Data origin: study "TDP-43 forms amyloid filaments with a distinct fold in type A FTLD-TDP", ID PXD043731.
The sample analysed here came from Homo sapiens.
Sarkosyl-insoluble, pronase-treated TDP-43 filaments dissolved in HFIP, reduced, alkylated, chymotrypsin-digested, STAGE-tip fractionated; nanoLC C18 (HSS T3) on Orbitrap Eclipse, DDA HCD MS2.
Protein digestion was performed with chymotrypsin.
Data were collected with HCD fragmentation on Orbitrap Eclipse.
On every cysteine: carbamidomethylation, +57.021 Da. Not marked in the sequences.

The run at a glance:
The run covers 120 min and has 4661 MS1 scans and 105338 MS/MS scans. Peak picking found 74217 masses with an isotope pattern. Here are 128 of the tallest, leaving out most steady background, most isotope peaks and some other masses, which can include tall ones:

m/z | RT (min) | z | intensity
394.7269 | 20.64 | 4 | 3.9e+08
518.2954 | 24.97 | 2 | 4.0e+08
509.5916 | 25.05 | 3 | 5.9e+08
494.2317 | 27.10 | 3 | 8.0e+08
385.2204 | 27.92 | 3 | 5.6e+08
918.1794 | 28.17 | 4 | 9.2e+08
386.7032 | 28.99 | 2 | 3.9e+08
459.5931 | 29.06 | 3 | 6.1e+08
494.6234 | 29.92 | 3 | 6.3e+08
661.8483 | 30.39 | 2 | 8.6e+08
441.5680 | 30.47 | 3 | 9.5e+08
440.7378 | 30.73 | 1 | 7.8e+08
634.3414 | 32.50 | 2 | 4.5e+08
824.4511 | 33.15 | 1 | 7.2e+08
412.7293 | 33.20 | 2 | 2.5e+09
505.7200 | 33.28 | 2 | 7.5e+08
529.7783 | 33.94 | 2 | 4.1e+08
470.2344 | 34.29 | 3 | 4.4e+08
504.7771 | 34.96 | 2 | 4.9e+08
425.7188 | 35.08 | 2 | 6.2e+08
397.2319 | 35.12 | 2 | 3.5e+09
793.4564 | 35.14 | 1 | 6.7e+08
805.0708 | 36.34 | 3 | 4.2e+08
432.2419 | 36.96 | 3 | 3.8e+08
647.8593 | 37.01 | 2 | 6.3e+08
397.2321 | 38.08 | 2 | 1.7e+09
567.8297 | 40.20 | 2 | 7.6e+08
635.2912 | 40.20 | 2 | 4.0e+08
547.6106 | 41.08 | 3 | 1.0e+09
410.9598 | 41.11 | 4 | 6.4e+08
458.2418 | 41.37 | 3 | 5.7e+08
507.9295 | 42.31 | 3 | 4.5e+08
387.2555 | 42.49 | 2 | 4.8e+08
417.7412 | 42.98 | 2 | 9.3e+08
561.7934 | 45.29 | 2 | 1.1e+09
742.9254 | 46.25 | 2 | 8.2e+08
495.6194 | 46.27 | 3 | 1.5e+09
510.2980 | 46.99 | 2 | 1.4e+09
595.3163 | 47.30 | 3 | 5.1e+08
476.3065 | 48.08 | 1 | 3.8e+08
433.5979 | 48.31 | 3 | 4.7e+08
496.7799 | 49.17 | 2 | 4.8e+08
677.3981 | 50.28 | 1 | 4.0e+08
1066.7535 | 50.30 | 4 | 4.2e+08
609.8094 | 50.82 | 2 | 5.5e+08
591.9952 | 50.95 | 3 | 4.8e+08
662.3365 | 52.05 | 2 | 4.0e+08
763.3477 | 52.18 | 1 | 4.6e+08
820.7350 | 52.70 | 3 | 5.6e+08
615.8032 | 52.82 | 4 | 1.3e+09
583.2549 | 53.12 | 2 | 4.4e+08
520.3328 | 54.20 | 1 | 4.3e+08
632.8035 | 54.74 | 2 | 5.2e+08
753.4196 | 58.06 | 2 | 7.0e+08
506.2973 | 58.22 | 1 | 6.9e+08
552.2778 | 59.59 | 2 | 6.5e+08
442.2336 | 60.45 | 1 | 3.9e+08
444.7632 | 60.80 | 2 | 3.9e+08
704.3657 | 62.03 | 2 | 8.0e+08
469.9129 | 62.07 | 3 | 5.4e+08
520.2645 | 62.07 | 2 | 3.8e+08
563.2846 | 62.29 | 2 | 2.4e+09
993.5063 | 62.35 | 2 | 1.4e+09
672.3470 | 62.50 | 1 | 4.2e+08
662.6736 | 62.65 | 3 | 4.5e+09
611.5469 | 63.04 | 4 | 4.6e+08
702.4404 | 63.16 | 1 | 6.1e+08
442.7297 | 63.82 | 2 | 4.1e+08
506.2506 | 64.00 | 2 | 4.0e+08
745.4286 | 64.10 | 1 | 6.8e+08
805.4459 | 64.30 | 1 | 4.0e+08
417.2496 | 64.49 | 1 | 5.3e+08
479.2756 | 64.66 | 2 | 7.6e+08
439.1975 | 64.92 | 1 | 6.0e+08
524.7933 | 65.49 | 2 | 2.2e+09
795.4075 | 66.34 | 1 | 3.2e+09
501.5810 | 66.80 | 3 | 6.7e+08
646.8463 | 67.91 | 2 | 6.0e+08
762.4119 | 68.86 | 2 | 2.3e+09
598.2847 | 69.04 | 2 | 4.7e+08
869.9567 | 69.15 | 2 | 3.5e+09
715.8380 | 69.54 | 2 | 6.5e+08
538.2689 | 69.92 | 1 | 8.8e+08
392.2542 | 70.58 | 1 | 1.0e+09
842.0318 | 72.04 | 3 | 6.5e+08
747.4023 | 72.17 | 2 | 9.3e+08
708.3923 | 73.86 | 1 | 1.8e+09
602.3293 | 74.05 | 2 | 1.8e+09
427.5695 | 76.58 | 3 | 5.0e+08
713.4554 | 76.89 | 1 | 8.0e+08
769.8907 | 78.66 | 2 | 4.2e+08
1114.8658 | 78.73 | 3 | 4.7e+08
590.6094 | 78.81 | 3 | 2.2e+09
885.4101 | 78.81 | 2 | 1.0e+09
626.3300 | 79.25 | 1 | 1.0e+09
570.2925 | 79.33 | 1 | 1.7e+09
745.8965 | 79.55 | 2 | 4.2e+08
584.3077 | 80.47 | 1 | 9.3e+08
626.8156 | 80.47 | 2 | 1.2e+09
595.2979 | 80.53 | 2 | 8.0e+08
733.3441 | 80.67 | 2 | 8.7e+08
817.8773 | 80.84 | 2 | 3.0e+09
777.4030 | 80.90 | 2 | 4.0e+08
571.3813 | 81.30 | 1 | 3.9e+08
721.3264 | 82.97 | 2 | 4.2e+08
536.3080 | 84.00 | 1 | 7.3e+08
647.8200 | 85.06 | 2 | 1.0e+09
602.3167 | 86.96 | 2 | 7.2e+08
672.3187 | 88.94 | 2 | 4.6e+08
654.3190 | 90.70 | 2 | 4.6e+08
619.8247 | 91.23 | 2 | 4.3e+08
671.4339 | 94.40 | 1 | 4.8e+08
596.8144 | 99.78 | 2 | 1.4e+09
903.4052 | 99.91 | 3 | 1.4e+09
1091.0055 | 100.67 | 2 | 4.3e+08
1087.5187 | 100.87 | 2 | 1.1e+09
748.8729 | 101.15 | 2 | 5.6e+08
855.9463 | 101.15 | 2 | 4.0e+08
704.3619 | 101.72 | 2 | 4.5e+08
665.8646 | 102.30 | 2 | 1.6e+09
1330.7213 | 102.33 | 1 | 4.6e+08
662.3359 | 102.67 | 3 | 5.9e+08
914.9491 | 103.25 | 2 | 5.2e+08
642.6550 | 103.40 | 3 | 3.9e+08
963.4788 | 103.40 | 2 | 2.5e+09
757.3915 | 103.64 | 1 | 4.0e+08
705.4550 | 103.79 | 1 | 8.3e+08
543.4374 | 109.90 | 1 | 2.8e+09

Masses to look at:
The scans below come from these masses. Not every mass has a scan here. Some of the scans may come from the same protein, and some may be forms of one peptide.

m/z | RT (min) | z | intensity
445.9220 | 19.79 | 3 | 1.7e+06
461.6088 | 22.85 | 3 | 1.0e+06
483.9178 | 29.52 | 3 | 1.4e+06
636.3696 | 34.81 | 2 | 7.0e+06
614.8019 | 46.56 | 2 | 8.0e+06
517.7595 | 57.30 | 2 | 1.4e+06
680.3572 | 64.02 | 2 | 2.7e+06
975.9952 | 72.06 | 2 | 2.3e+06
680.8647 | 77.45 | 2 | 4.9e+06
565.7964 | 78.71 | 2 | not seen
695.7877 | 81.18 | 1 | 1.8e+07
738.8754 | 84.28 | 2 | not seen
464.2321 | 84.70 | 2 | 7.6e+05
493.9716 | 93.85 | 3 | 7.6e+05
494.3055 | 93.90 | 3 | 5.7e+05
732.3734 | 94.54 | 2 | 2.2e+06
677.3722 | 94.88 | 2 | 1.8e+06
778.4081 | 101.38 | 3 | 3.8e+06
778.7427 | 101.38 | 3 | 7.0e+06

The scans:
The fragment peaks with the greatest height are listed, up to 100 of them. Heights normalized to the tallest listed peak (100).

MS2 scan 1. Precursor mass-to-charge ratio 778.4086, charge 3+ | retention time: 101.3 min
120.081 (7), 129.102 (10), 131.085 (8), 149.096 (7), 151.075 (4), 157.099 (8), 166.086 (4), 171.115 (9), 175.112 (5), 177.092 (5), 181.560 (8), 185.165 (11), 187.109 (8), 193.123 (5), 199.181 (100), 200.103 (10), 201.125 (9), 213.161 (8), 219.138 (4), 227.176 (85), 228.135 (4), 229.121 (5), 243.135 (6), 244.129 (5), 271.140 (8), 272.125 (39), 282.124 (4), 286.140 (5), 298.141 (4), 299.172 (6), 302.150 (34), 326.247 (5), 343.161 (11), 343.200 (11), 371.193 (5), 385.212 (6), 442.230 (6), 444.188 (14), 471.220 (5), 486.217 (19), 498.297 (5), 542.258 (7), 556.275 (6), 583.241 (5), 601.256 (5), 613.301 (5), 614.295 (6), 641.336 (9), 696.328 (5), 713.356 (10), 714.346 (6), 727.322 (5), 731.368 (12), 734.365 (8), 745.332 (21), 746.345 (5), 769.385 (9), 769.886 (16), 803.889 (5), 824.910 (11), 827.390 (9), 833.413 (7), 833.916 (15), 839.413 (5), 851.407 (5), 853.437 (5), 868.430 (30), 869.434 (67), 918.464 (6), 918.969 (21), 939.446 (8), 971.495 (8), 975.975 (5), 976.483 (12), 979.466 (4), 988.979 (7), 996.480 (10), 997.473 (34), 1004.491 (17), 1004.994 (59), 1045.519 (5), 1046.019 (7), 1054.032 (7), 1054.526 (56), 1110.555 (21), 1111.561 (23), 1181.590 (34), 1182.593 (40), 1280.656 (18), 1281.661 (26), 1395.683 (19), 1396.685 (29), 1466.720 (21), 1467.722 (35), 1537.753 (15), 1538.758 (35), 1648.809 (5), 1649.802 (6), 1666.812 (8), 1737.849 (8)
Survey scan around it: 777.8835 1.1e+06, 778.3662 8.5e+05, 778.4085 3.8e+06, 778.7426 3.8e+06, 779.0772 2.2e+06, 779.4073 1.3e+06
Sequences that fit:
#1 LLVGDVAQAADVAIEHRNEAEL, 0.99
Peak assignments: 199.181 a2, 227.176 b2, 1182.593 y10 M+1, 272.125 VGD internal, 1467.722 y13 M+1, 1181.590 y10, 997.473 y8, 868.430 y7, 1396.685 y12 M+1, 1281.661 y11 M+1, 1111.561 y9 M+1, 1110.555 y9, 1466.720 y13, 1395.683 y12, 1280.656 y11, 1004.491 y19 2+, 769.886 y14 2+ M+1, 833.916 y15 2+ M+1, 1537.753 y14, 731.368 y6, 976.483 y18 2+ M+1, 343.161 GDVA internal, 824.910 y15-NH3 2+, 713.356 y6-H2O, 769.385 y14 2+, 271.140 AQA internal, 833.413 y15 2+, 1054.032 y20 2+, 1046.019 y20-NH3 2+ M+1, 299.172 VAQ internal, 1649.802 y15-NH3 M+1, 243.135 y2-H2O, 918.464 y17 2+, 714.346 y6-NH3, 975.975 y18 2+, 326.247 b3, 1045.519 y20-NH3 2+, 498.297 b5, 371.193 VGDV internal, 286.140 DVA internal, 851.407 y7-NH3, 1648.809 y15-NH3, 979.466 y8-H2O

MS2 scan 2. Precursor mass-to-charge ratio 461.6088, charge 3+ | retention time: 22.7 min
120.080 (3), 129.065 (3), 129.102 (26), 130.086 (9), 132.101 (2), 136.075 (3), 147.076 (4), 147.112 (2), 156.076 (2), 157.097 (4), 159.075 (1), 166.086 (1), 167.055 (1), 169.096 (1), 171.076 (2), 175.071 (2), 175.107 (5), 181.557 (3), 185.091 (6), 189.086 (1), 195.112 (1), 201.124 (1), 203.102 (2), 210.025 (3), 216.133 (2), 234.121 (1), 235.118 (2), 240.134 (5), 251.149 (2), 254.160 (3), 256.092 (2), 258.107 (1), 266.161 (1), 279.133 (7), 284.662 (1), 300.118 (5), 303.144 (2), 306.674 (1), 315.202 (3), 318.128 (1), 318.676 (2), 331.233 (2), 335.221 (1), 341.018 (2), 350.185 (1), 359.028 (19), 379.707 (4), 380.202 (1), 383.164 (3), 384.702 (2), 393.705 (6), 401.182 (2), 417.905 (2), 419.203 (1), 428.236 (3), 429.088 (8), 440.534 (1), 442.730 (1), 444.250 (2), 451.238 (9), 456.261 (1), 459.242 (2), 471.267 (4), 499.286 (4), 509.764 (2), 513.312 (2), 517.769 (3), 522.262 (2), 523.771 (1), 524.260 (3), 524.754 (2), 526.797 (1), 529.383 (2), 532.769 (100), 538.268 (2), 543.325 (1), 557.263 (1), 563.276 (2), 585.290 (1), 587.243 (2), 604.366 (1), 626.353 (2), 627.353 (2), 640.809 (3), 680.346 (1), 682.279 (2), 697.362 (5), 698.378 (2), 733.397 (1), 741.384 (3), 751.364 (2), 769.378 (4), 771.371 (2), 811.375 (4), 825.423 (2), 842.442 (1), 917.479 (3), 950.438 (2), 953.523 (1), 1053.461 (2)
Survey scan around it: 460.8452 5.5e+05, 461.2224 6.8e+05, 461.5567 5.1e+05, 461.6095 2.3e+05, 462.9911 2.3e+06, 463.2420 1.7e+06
Sequences that fit:
#1 ASRVGPEQKVKAL, 0.90
Peak assignments: 697.362 b7, 471.267 b5, 132.101 y1, 825.423 b8, 626.353 b12 2+, 331.233 y3, 604.366 y11-NH3 2+, 526.797 b10 2+, 335.221 y6-NH3 2+, 159.075 b2, 953.523 b9, 284.662 b6 2+, 680.346 b7-NH3

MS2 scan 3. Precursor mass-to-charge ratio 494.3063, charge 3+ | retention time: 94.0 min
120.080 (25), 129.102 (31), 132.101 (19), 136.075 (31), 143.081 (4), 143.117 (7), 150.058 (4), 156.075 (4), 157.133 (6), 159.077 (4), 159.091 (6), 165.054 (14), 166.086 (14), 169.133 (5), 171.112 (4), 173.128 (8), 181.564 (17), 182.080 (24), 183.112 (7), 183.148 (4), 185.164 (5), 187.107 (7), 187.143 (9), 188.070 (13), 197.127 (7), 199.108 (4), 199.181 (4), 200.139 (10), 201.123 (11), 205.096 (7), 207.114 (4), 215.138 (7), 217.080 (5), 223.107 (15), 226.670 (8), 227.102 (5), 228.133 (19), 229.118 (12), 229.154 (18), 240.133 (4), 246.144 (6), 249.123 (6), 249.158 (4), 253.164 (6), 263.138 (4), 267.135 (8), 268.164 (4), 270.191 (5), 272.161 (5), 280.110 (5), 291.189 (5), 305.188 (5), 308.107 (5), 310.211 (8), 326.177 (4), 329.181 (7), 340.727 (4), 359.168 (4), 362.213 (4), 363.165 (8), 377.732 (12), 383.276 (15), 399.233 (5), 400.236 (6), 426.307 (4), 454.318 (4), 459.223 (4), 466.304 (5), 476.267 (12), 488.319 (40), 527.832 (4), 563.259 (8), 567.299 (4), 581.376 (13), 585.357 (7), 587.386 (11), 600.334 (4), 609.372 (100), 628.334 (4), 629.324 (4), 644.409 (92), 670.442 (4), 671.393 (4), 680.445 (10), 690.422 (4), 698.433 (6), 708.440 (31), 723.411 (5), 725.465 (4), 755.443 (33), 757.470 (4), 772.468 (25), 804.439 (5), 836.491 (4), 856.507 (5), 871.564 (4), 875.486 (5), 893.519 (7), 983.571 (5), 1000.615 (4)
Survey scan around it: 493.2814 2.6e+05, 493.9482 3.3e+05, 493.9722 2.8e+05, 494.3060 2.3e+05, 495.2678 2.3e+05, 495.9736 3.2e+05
Sequences that fit:
#1 LRLPEVQGVSRIL via the M+1 peak, 0.99
Peak assignments: 609.372 b5, 644.409 y6, 488.319 y4, 755.443 y7-NH3, 708.440 b6, 772.468 y7, 132.101 y1, 383.276 b3, 581.376 a5, 377.732 y7-H2O 2+, 587.386 y5, 680.445 a6, 893.519 b8, 253.164 b2-NH3, 270.191 b2, 305.188 b5 2+, 836.491 b7, 690.422 b6-H2O

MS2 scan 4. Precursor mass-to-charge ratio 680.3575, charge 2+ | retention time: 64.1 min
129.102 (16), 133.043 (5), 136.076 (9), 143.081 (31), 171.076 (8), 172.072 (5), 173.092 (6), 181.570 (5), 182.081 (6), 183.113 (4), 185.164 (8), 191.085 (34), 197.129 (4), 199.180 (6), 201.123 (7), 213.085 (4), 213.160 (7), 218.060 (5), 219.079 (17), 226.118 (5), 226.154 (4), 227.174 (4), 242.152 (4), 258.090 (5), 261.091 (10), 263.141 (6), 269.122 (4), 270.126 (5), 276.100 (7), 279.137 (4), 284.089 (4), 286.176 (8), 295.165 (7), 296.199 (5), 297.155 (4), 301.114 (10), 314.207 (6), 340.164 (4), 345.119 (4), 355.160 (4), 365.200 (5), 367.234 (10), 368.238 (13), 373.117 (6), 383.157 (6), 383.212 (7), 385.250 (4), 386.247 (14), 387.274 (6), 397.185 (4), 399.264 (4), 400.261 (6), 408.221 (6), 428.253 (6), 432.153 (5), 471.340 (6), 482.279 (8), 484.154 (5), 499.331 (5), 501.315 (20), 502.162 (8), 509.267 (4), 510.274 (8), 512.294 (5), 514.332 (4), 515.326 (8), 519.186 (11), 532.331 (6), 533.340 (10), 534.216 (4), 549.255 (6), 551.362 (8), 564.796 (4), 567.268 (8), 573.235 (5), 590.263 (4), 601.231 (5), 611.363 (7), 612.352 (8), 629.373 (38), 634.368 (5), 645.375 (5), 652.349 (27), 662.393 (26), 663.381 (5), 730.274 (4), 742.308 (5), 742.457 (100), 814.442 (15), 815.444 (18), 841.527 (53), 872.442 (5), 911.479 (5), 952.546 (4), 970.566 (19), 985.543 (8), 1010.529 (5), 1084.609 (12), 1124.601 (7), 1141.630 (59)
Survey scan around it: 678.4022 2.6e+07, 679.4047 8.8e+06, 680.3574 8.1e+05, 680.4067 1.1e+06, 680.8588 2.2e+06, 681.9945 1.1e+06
Sequences that fit:
#1 SMGNEVLQNRVL, 0.99
Peak assignments: 742.457 y6, 1141.630 y10, 841.527 y7, 629.373 y5, 191.085 a2, 501.315 y4, 970.566 y8, 219.079 b2, 1084.609 y9, 519.186 b5, 301.114 GNE internal, 502.162 b5-NH3, 1124.601 y10-NH3, 213.160 y2-H2O, 276.100 b3, 387.274 y3, 373.117 b4-NH3, 512.294 LQNR internal, 172.072 GN internal, 258.090 b3-H2O, 601.231 b6-NH3, 432.153 MGNE internal, 242.152 LQ internal

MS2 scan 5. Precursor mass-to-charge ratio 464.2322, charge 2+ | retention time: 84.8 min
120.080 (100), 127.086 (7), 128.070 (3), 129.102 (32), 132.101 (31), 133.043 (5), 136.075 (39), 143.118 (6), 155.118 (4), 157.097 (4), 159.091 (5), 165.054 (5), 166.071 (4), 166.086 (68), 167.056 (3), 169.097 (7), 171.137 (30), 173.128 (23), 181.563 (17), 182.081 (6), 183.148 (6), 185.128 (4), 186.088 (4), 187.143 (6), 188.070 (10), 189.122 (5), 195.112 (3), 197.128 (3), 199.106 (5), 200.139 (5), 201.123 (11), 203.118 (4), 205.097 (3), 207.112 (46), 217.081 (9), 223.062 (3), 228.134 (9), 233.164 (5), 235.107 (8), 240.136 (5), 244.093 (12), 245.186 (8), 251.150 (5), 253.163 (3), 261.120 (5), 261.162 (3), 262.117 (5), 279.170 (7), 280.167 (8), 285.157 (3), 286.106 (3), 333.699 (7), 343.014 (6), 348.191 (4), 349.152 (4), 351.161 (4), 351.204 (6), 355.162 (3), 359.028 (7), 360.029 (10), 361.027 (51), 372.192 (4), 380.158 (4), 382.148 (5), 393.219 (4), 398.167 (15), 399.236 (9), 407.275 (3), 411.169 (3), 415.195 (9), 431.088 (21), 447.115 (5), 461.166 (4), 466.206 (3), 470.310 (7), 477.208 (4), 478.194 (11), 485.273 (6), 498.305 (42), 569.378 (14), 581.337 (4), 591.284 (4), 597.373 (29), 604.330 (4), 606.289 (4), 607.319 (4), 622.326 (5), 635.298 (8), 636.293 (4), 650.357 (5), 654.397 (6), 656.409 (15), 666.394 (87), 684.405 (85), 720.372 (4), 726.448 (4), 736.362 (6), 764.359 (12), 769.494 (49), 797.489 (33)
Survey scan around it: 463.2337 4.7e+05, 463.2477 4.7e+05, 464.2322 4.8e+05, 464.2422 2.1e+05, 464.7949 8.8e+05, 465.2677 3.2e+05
Sequences that fit: unknown

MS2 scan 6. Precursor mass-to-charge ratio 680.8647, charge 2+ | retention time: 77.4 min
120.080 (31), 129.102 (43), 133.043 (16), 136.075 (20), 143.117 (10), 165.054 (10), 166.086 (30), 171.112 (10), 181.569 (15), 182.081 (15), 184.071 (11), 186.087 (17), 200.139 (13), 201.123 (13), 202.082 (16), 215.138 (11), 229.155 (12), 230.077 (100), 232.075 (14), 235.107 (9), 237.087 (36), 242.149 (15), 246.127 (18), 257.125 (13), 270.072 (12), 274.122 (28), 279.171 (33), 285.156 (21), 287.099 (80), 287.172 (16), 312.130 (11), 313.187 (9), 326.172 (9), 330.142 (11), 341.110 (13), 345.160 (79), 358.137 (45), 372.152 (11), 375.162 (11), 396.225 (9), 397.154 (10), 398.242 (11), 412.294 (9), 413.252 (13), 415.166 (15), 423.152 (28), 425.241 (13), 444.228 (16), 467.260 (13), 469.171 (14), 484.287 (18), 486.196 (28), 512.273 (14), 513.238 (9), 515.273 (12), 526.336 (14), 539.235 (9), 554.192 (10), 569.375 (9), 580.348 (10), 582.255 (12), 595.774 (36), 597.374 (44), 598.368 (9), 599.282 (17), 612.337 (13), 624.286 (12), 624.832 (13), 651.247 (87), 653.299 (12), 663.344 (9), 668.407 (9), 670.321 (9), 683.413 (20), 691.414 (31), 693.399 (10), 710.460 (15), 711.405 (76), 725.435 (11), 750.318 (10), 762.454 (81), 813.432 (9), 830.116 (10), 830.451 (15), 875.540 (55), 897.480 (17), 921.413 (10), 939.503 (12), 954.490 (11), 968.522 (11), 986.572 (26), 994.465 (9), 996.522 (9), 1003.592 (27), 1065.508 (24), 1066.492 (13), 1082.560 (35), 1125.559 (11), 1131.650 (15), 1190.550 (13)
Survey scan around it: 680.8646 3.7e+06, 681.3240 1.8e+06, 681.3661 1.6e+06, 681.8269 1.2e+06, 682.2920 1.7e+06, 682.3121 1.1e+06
Sequences that fit:
#1 NDGAQIAKVGQIF, 0.99
Peak assignments: 230.077 b2, 762.454 y7, 287.099 b3, 875.540 y8, 358.137 b4, 1082.560 b11, 279.171 y2, 120.080 immonium F, 691.414 y6, 166.086 y1, 486.196 b5, 1003.592 y9, 986.572 y9-NH3, 285.156 VGQ internal, 599.282 b6, 897.480 b9, 202.082 a2, 1131.650 y11, 469.171 b5-NH3, 413.252 KVGQ internal, 341.110 b4-NH3, 257.125 GAQ internal, 653.299 b7-NH3, 582.255 b6-NH3, 270.072 b3-NH3, 372.152 DGAQ internal, 330.142 a4, 954.490 b10, 398.242 VGQI internal, 412.294 IAKV internal, 670.321 b7, 313.187 AQI internal

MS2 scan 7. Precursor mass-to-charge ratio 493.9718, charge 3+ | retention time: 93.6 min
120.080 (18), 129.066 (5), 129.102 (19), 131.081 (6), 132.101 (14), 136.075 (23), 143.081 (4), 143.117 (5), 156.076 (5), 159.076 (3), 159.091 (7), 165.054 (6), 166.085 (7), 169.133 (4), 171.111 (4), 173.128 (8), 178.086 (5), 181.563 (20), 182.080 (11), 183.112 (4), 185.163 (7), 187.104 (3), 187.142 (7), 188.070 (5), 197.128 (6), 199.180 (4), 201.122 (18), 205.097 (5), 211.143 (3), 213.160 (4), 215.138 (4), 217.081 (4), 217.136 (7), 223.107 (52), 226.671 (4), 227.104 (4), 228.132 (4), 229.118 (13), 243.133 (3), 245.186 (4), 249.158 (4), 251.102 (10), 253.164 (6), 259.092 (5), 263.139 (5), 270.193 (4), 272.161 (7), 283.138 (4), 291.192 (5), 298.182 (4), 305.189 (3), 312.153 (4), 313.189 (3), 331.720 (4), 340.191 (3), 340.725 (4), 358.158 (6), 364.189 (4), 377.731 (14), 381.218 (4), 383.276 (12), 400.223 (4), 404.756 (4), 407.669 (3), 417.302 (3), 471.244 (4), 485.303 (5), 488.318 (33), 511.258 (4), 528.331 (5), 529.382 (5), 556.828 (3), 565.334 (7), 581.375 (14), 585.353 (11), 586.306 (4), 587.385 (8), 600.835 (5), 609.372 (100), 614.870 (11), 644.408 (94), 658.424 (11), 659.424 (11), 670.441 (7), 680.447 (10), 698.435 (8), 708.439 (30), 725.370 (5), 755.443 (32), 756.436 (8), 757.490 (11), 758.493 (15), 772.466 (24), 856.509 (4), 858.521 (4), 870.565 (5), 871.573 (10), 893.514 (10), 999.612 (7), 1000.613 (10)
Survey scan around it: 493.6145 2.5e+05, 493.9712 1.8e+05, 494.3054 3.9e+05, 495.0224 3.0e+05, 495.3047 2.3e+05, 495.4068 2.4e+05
Sequences that fit:
#1 LRLPEVQGVSRIL, 0.99
Peak assignments: 609.372 b5, 644.408 y6, 488.318 y4, 755.443 y7-NH3, 708.439 b6, 772.466 y7, 132.101 y1, 377.731 y7-H2O 2+, 581.375 a5, 383.276 b3, 680.447 a6, 893.514 b8, 587.385 y5, 253.164 b2-NH3, 270.193 b2, 245.186 y2, 305.189 b5 2+
Likely also present: SYVEELVEIRKL (3+), giving 251.102 b2, 529.382 y4, 658.424 y5, 757.490 y6, 999.612 y8

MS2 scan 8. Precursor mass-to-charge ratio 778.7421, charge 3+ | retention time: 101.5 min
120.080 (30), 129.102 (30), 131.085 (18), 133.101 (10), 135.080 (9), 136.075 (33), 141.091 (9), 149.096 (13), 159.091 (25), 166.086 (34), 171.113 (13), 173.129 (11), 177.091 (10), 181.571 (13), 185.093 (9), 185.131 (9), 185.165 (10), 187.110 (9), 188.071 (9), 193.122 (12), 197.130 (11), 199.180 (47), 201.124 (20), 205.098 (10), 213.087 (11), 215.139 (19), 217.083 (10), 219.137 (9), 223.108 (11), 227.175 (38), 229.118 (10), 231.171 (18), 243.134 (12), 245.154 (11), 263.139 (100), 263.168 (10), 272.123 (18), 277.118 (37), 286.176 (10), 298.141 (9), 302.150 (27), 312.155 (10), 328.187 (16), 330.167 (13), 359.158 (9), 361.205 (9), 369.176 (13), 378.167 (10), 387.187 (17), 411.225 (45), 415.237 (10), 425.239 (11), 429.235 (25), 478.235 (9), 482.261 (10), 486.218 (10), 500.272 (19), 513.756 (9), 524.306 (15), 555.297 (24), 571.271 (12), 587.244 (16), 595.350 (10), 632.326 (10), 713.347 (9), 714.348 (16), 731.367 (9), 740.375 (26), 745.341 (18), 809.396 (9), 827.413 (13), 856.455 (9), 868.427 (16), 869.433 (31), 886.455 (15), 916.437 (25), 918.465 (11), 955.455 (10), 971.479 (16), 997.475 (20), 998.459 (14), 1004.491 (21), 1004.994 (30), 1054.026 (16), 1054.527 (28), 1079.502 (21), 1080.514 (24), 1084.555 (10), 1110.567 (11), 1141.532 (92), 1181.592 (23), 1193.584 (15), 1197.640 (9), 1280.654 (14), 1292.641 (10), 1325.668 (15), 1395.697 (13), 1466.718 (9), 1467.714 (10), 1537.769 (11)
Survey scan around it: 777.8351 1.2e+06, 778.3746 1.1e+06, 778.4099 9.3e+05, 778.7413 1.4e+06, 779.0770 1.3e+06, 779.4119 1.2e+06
Sequences that fit:
#1 LLVGDVAQAADVAIEHRNEAEL via the M+1 peak, 0.99
Peak assignments: 199.180 a2, 227.175 b2, 869.433 y7 M+1, 1004.994 y19 2+ M+1, 1054.527 y20 2+ M+1, 1181.592 y10, 1004.491 y19 2+, 997.475 y8, 868.427 y7, 1054.026 y20 2+, 714.348 y6-NH3, 1280.654 y11, 1395.697 y12, 243.134 y2-H2O, 918.465 y17 2+, 1537.769 y14, 632.326 y11-NH3 2+, 1467.714 y13 M+1, 731.367 y6, 1466.718 y13

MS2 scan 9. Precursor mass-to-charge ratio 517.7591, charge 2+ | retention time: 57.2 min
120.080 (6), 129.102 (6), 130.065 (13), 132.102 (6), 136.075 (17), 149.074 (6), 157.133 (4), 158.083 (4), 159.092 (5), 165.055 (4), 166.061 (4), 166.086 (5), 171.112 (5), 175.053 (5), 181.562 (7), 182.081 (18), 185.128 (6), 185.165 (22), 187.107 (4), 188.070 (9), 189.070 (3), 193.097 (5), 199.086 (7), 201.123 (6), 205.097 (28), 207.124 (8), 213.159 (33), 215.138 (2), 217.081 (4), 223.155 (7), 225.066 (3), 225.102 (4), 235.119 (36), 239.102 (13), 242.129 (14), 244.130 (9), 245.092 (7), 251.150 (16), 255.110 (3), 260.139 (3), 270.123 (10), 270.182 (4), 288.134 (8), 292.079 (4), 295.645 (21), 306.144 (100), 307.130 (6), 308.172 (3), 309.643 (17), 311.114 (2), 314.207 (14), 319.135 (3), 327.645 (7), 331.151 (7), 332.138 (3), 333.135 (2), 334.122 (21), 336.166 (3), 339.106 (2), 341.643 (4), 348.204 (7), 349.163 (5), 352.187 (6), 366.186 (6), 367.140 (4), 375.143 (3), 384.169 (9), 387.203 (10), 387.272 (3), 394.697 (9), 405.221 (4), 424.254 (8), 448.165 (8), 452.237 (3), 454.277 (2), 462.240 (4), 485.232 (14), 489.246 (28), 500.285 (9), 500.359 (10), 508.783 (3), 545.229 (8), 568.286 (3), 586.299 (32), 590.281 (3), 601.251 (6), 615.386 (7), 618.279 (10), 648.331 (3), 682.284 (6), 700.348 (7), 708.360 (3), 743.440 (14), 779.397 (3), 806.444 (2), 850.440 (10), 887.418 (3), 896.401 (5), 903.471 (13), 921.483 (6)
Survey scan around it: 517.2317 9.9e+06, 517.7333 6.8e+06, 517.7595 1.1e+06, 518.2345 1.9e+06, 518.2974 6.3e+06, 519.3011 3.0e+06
Sequences that fit:
#1 MCQDLRVL, 0.90
Peak assignments: 213.159 y2-H2O, 743.440 y6, 903.471 y7, 500.359 y4, 615.386 y5, 132.102 y1, 292.079 b2, 387.272 y3, 452.237 y7 2+

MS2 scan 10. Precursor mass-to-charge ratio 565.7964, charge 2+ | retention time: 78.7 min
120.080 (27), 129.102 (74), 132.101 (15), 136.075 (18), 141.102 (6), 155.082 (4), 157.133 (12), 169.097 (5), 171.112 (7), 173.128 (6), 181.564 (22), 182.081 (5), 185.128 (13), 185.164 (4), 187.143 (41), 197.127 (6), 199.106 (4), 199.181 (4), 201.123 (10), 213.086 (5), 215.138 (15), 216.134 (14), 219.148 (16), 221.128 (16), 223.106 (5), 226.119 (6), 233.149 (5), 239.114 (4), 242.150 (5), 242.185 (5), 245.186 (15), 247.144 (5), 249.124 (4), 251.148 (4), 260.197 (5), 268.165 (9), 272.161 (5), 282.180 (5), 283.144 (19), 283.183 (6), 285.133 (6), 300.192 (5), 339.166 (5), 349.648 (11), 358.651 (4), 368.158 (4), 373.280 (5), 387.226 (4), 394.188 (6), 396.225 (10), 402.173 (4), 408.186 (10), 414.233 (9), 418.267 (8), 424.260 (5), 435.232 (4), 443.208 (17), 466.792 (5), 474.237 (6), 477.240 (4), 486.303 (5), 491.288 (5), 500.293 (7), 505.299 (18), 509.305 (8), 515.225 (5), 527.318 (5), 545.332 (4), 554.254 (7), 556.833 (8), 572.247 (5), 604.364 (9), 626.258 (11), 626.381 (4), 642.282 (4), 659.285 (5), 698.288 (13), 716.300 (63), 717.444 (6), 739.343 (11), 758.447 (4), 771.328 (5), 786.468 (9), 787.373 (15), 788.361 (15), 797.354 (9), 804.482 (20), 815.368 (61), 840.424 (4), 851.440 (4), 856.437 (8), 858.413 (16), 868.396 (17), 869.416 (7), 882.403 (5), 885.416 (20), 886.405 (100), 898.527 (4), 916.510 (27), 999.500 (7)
Sequences that fit:
#1 HTEFGSGVAIL, 0.99
Peak assignments: 886.405 b9, 716.300 b7, 815.368 b8, 120.080 immonium F, 868.396 b9-H2O, 858.413 a9, 132.101 y1, 787.373 a8, 245.186 y2, 698.288 b7-H2O, 349.648 b7-H2O 2+, 408.186 b8 2+, 797.354 b8-H2O, 572.247 b5, 515.225 b4, 368.158 b3, 239.114 b2, 358.651 b7 2+

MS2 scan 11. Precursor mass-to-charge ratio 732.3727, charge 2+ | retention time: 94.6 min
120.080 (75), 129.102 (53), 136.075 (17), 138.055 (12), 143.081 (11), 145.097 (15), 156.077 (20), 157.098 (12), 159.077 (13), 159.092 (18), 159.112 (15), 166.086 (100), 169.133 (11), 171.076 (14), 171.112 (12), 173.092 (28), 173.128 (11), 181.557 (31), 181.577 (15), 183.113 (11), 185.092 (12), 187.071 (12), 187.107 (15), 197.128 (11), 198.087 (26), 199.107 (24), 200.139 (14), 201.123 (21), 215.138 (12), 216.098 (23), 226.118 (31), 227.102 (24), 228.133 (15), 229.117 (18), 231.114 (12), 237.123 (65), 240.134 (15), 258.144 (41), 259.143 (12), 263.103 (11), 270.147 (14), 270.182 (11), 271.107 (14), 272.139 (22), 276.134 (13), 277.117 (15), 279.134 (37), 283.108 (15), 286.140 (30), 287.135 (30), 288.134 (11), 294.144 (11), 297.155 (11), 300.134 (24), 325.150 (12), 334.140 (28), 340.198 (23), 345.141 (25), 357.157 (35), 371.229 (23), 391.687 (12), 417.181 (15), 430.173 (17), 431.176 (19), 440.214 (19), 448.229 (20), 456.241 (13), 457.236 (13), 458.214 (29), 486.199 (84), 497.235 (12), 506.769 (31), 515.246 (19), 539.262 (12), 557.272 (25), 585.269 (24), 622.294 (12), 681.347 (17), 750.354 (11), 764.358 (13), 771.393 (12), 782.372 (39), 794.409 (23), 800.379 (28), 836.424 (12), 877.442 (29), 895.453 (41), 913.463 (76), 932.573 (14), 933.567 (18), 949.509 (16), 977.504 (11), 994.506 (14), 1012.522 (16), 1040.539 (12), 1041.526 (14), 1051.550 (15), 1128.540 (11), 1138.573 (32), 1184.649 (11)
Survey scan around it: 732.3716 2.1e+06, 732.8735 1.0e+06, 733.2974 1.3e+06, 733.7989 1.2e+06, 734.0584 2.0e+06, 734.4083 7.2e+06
Sequences that fit:
#1 TAGDLGPSTIVGSAAF, 0.99
Peak assignments: 166.086 y1, 913.463 b10, 120.080 immonium F, 237.123 y2, 895.453 b10-H2O, 782.372 b9-H2O, 1138.573 b13-H2O, 286.140 GDL internal, 287.135 GSAA internal, 800.379 b9, 173.092 b2, 198.087 GSA-H2O internal, 345.141 b4, 371.229 TIVG internal, 216.098 GSA internal, 515.246 b6, 440.214 b5-H2O, 1012.522 b11, 1051.550 b12-H2O, 145.097 a2, 497.235 b6-H2O, 270.182 IVG internal

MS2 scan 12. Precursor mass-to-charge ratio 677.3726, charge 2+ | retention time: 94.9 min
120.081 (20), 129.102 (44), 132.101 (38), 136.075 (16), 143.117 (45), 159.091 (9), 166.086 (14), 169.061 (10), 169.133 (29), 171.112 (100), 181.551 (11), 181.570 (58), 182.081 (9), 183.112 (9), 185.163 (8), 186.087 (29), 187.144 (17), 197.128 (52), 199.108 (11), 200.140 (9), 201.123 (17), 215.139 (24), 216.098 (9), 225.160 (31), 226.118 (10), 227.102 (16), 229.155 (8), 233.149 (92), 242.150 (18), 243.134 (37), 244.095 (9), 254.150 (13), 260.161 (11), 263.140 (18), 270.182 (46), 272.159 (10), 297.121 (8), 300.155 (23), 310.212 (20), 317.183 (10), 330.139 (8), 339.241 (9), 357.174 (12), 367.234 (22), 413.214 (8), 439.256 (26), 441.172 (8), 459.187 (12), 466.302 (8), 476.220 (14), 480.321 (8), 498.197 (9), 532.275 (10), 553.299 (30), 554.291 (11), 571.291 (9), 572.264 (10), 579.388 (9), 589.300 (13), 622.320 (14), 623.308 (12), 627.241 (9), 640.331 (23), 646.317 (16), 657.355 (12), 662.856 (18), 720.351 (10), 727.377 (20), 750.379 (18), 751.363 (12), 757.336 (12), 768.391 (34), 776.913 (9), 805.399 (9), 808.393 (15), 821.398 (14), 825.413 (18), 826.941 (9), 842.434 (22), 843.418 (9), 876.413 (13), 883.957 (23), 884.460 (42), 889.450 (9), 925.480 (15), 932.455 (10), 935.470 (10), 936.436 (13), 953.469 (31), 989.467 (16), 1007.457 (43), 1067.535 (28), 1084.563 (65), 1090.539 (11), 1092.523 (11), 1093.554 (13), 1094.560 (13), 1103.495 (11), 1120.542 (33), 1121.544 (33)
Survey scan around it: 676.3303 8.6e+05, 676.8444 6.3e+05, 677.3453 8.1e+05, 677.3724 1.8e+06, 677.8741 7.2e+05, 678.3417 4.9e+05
Sequences that fit:
#1 GLVPVLENSQGQL, 0.99
Peak assignments: 171.112 b2, 1084.563 y10, 270.182 b3, 143.117 a2, 132.101 y1, 243.134 y2-NH3, 553.299 PVLEN internal, 1067.535 y10-NH3, 439.256 PVLE internal, 300.155 y3-NH3, 640.331 PVLENS internal, 367.234 b4, 310.212 LVP internal, 242.150 y2-H2O, 646.317 y6, 459.187 ENSQ internal, 260.161 y2, 532.275 y5, 317.183 y3, 339.241 a4, 579.388 b6, 330.139 NSQ internal, 466.302 b5

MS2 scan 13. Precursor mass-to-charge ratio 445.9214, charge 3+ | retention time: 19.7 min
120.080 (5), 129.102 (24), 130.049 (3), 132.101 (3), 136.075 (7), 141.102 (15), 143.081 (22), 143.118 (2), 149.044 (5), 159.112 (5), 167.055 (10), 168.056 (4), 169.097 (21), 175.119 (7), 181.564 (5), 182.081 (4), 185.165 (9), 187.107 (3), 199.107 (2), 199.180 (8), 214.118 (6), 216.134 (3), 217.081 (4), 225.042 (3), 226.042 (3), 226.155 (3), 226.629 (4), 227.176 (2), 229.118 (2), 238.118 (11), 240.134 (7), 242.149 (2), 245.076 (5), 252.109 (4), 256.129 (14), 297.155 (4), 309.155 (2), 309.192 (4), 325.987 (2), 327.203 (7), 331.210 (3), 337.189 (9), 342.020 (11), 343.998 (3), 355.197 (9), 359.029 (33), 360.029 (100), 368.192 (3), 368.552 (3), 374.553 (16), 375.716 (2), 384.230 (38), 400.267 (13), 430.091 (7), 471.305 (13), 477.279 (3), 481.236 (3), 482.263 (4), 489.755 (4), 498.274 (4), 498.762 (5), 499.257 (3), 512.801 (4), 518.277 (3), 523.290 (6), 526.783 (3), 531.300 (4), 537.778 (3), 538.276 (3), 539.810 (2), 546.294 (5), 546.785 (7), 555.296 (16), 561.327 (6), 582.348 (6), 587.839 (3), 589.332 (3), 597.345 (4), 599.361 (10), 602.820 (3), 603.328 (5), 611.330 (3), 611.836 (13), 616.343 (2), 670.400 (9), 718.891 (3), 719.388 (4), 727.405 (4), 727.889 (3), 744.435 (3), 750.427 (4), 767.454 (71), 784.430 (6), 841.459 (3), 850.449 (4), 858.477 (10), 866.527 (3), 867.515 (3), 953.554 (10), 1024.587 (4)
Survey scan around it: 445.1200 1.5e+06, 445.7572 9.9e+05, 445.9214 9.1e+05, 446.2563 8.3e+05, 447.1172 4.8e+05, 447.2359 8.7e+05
Sequences that fit:
#1 ILGGHNKRAEQL, 0.90
Peak assignments: 555.296 y10 2+, 611.836 y11 2+, 858.477 y7, 199.180 a2, 546.785 y10-NH3 2+, 546.294 y10-H2O 2+, 603.328 y11-NH3 2+, 727.405 y6-NH3, 498.274 y8 2+, 489.755 y8-NH3 2+, 132.101 y1, 744.435 y6, 841.459 y7-NH3, 518.277 y9-NH3 2+, 526.783 y9 2+, 242.149 y2-H2O, 616.343 y5, 227.176 b2

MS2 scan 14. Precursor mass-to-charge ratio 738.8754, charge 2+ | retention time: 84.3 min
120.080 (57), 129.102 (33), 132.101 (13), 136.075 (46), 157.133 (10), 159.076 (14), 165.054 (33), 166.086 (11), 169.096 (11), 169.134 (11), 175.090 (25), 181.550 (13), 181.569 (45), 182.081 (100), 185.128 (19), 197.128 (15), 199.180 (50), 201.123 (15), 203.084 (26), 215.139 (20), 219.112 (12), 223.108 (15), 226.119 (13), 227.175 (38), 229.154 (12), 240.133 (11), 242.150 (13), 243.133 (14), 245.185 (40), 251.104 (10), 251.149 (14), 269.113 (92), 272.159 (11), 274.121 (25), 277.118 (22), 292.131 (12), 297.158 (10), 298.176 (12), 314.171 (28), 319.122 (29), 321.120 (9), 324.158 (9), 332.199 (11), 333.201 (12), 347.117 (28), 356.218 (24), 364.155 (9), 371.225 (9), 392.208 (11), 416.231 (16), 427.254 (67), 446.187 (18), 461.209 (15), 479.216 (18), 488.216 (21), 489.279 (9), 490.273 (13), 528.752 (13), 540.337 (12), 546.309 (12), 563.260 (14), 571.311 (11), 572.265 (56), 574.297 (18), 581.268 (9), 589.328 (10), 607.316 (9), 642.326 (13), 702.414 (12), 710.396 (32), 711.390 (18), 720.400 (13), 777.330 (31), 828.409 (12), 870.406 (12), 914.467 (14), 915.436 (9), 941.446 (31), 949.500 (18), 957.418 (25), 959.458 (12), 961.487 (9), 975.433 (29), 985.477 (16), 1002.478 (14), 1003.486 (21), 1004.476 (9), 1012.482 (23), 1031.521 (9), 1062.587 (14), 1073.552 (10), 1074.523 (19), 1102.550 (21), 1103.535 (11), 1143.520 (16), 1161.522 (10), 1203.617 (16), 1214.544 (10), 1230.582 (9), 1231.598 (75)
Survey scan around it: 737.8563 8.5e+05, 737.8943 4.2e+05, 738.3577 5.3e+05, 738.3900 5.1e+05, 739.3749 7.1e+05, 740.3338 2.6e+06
Sequences that fit:
#1 MAAMKEDPTVSALL, 0.99
Peak assignments: 572.265 b11-H2O 2+, 245.185 y2, 227.175 y2-H2O, 777.330 b7, 975.433 b9, 203.084 b2, 274.121 b3, 957.418 b9-H2O, 175.090 a2, 488.216 b9 2+, 479.216 b9-H2O 2+, 1203.617 y11, 1143.520 b11-H2O, 132.101 y1, 1214.544 b12-H2O, 1161.522 b11, 581.268 b11 2+

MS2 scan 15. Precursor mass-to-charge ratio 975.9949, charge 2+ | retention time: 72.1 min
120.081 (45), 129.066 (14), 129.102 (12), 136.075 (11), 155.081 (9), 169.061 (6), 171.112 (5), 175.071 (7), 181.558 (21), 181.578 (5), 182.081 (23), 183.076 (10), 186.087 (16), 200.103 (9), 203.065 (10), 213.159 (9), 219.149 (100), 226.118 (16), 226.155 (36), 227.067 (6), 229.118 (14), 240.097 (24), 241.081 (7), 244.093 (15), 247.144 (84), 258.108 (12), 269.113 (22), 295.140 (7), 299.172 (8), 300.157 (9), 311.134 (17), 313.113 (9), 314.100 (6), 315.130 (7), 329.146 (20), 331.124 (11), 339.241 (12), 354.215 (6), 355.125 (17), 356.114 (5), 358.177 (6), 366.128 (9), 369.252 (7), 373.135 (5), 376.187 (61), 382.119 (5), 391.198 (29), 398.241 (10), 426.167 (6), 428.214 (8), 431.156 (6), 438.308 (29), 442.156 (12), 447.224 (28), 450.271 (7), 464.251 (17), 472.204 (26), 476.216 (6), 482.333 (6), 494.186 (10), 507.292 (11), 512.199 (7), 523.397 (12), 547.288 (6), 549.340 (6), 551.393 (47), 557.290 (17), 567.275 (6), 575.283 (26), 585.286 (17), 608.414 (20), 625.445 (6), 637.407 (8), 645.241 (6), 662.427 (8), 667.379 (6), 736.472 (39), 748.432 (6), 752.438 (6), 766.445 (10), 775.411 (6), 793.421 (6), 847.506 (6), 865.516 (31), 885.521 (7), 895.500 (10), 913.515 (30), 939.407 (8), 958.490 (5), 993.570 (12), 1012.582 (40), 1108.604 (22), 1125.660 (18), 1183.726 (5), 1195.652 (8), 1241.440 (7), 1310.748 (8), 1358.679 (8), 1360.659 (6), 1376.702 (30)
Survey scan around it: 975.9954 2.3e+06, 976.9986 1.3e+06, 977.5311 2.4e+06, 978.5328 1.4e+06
Sequences that fit:
#1 FVEAQPKIVLGQEQDSY, 0.99
Peak assignments: 219.149 a2, 247.144 b2, 376.187 b3, 551.393 PKIVL internal, 120.081 immonium F, 1012.582 b9, 913.515 b8, 1376.702 y12, 438.308 PKIV internal, 447.224 b4, 575.283 b5, 182.081 y1, 269.113 y2, 608.414 PKIVLG internal, 329.146 EAQ internal, 1125.660 b10, 311.134 EAQ-H2O internal, 355.125 EQD-H2O internal, 339.241 PKI internal, 136.075 immonium Y, 331.124 QDS internal, 895.500 b8-H2O, 398.241 VLGQ internal, 494.186 y4-H2O, 300.157 VEA internal, 366.128 y3-H2O, 313.113 QDS-H2O internal, 939.407 y8, 428.214 VEAQ internal, 1310.748 b12, 299.172 LGQ internal, 885.521 a8, 315.130 GQE internal, 512.199 y4, 547.288 a5, 354.215 QPK internal, 358.177 b3-H2O, 373.135 EQD internal

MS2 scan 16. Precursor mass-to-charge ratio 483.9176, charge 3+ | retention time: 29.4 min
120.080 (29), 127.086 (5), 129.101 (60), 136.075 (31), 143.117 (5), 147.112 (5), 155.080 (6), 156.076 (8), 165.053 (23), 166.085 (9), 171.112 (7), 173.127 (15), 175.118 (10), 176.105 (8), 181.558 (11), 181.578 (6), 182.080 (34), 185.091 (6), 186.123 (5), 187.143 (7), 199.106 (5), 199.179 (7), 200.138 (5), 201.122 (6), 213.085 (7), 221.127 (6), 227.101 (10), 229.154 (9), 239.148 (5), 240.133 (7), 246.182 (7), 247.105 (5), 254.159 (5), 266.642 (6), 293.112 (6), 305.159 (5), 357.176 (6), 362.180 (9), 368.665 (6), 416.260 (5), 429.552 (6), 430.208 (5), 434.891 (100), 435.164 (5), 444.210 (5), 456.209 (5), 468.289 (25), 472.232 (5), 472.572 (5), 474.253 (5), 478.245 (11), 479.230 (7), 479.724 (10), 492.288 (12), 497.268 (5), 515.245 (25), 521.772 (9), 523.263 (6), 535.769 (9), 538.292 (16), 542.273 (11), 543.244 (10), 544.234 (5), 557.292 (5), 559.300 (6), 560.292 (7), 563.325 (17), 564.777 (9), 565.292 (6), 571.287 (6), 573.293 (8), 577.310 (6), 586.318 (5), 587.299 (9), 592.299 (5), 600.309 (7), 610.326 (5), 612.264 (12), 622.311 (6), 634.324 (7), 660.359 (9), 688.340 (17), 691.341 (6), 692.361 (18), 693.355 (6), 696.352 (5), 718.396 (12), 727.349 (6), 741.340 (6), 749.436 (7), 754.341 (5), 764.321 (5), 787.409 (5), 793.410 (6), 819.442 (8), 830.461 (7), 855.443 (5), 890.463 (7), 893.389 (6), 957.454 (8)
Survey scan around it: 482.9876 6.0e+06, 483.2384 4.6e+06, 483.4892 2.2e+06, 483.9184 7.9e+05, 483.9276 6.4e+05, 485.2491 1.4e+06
Sequences that fit:
#1 RRCSPTEAAVRF, 0.99
Peak assignments: 120.080 immonium F, 515.245 b9 2+, 692.361 y6, 563.325 y5, 492.288 y4, 543.244 b4-NH3, 479.724 b8 2+, 564.777 b10 2+, 166.085 y1, 890.463 y8, 741.340 b6-NH3, 793.410 y7, 305.159 y2-NH3, 444.210 b7 2+, 456.209 b3-NH3

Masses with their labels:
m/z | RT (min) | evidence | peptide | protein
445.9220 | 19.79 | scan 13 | ILGGHNKRAEQL | VPS16
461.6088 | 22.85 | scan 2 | ASRVGPEQKVKAL | VPS16
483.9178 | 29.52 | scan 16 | RRCSPTEAAVRF | HAPLN1
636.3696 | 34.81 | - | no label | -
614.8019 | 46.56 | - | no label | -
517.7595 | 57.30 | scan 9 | MCQDLRVL | VPS16
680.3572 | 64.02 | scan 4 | SMGNEVLQNRVL | VPS16
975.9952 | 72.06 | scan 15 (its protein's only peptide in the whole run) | FVEAQPKIVLGQEQDSY | APCS (rests on one peptide)
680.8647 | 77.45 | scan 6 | NDGAQIAKVGQIF | HAPLN1
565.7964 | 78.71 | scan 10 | HTEFGSGVAIL | VPS16
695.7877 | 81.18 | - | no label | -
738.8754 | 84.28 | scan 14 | MAAMKEDPTVSALL | GSTO1
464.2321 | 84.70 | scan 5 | no label | -
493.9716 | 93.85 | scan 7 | LRLPEVQGVSRIL | VPS16
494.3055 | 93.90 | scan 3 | LRLPEVQGVSRIL via the M+1 peak | VPS16
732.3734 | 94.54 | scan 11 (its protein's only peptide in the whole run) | TAGDLGPSTIVGSAAF | SLC8A1 (rests on one peptide)
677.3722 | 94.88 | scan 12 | GLVPVLENSQGQL | GSTO1
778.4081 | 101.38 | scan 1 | LLVGDVAQAADVAIEHRNEAEL | VPS16
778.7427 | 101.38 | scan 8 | LLVGDVAQAADVAIEHRNEAEL via the M+1 peak | VPS16

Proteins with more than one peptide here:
- Scans 1, 2, 3, 4, 7, 8, 9, 10 and 13: 7 peptides of Vacuolar protein sorting-associated protein 16 homolog (VPS16, Q9H269). These scans cover residues 120-131, 137-147, 421-428, 473-485, 704-715 and 776-810 of its 839 residues.
- Scans 6 and 16: 2 peptides of Hyaluronan and proteoglycan link protein 1 (HAPLN1, P10915). These scans cover residues 281-293 and 323-334 of its 354 residues.
- Scans 12 and 14: 2 peptides of Glutathione S-transferase omega-1 (GSTO1, P78417). These scans cover residues 70-82 and 203-216 of its 241 residues.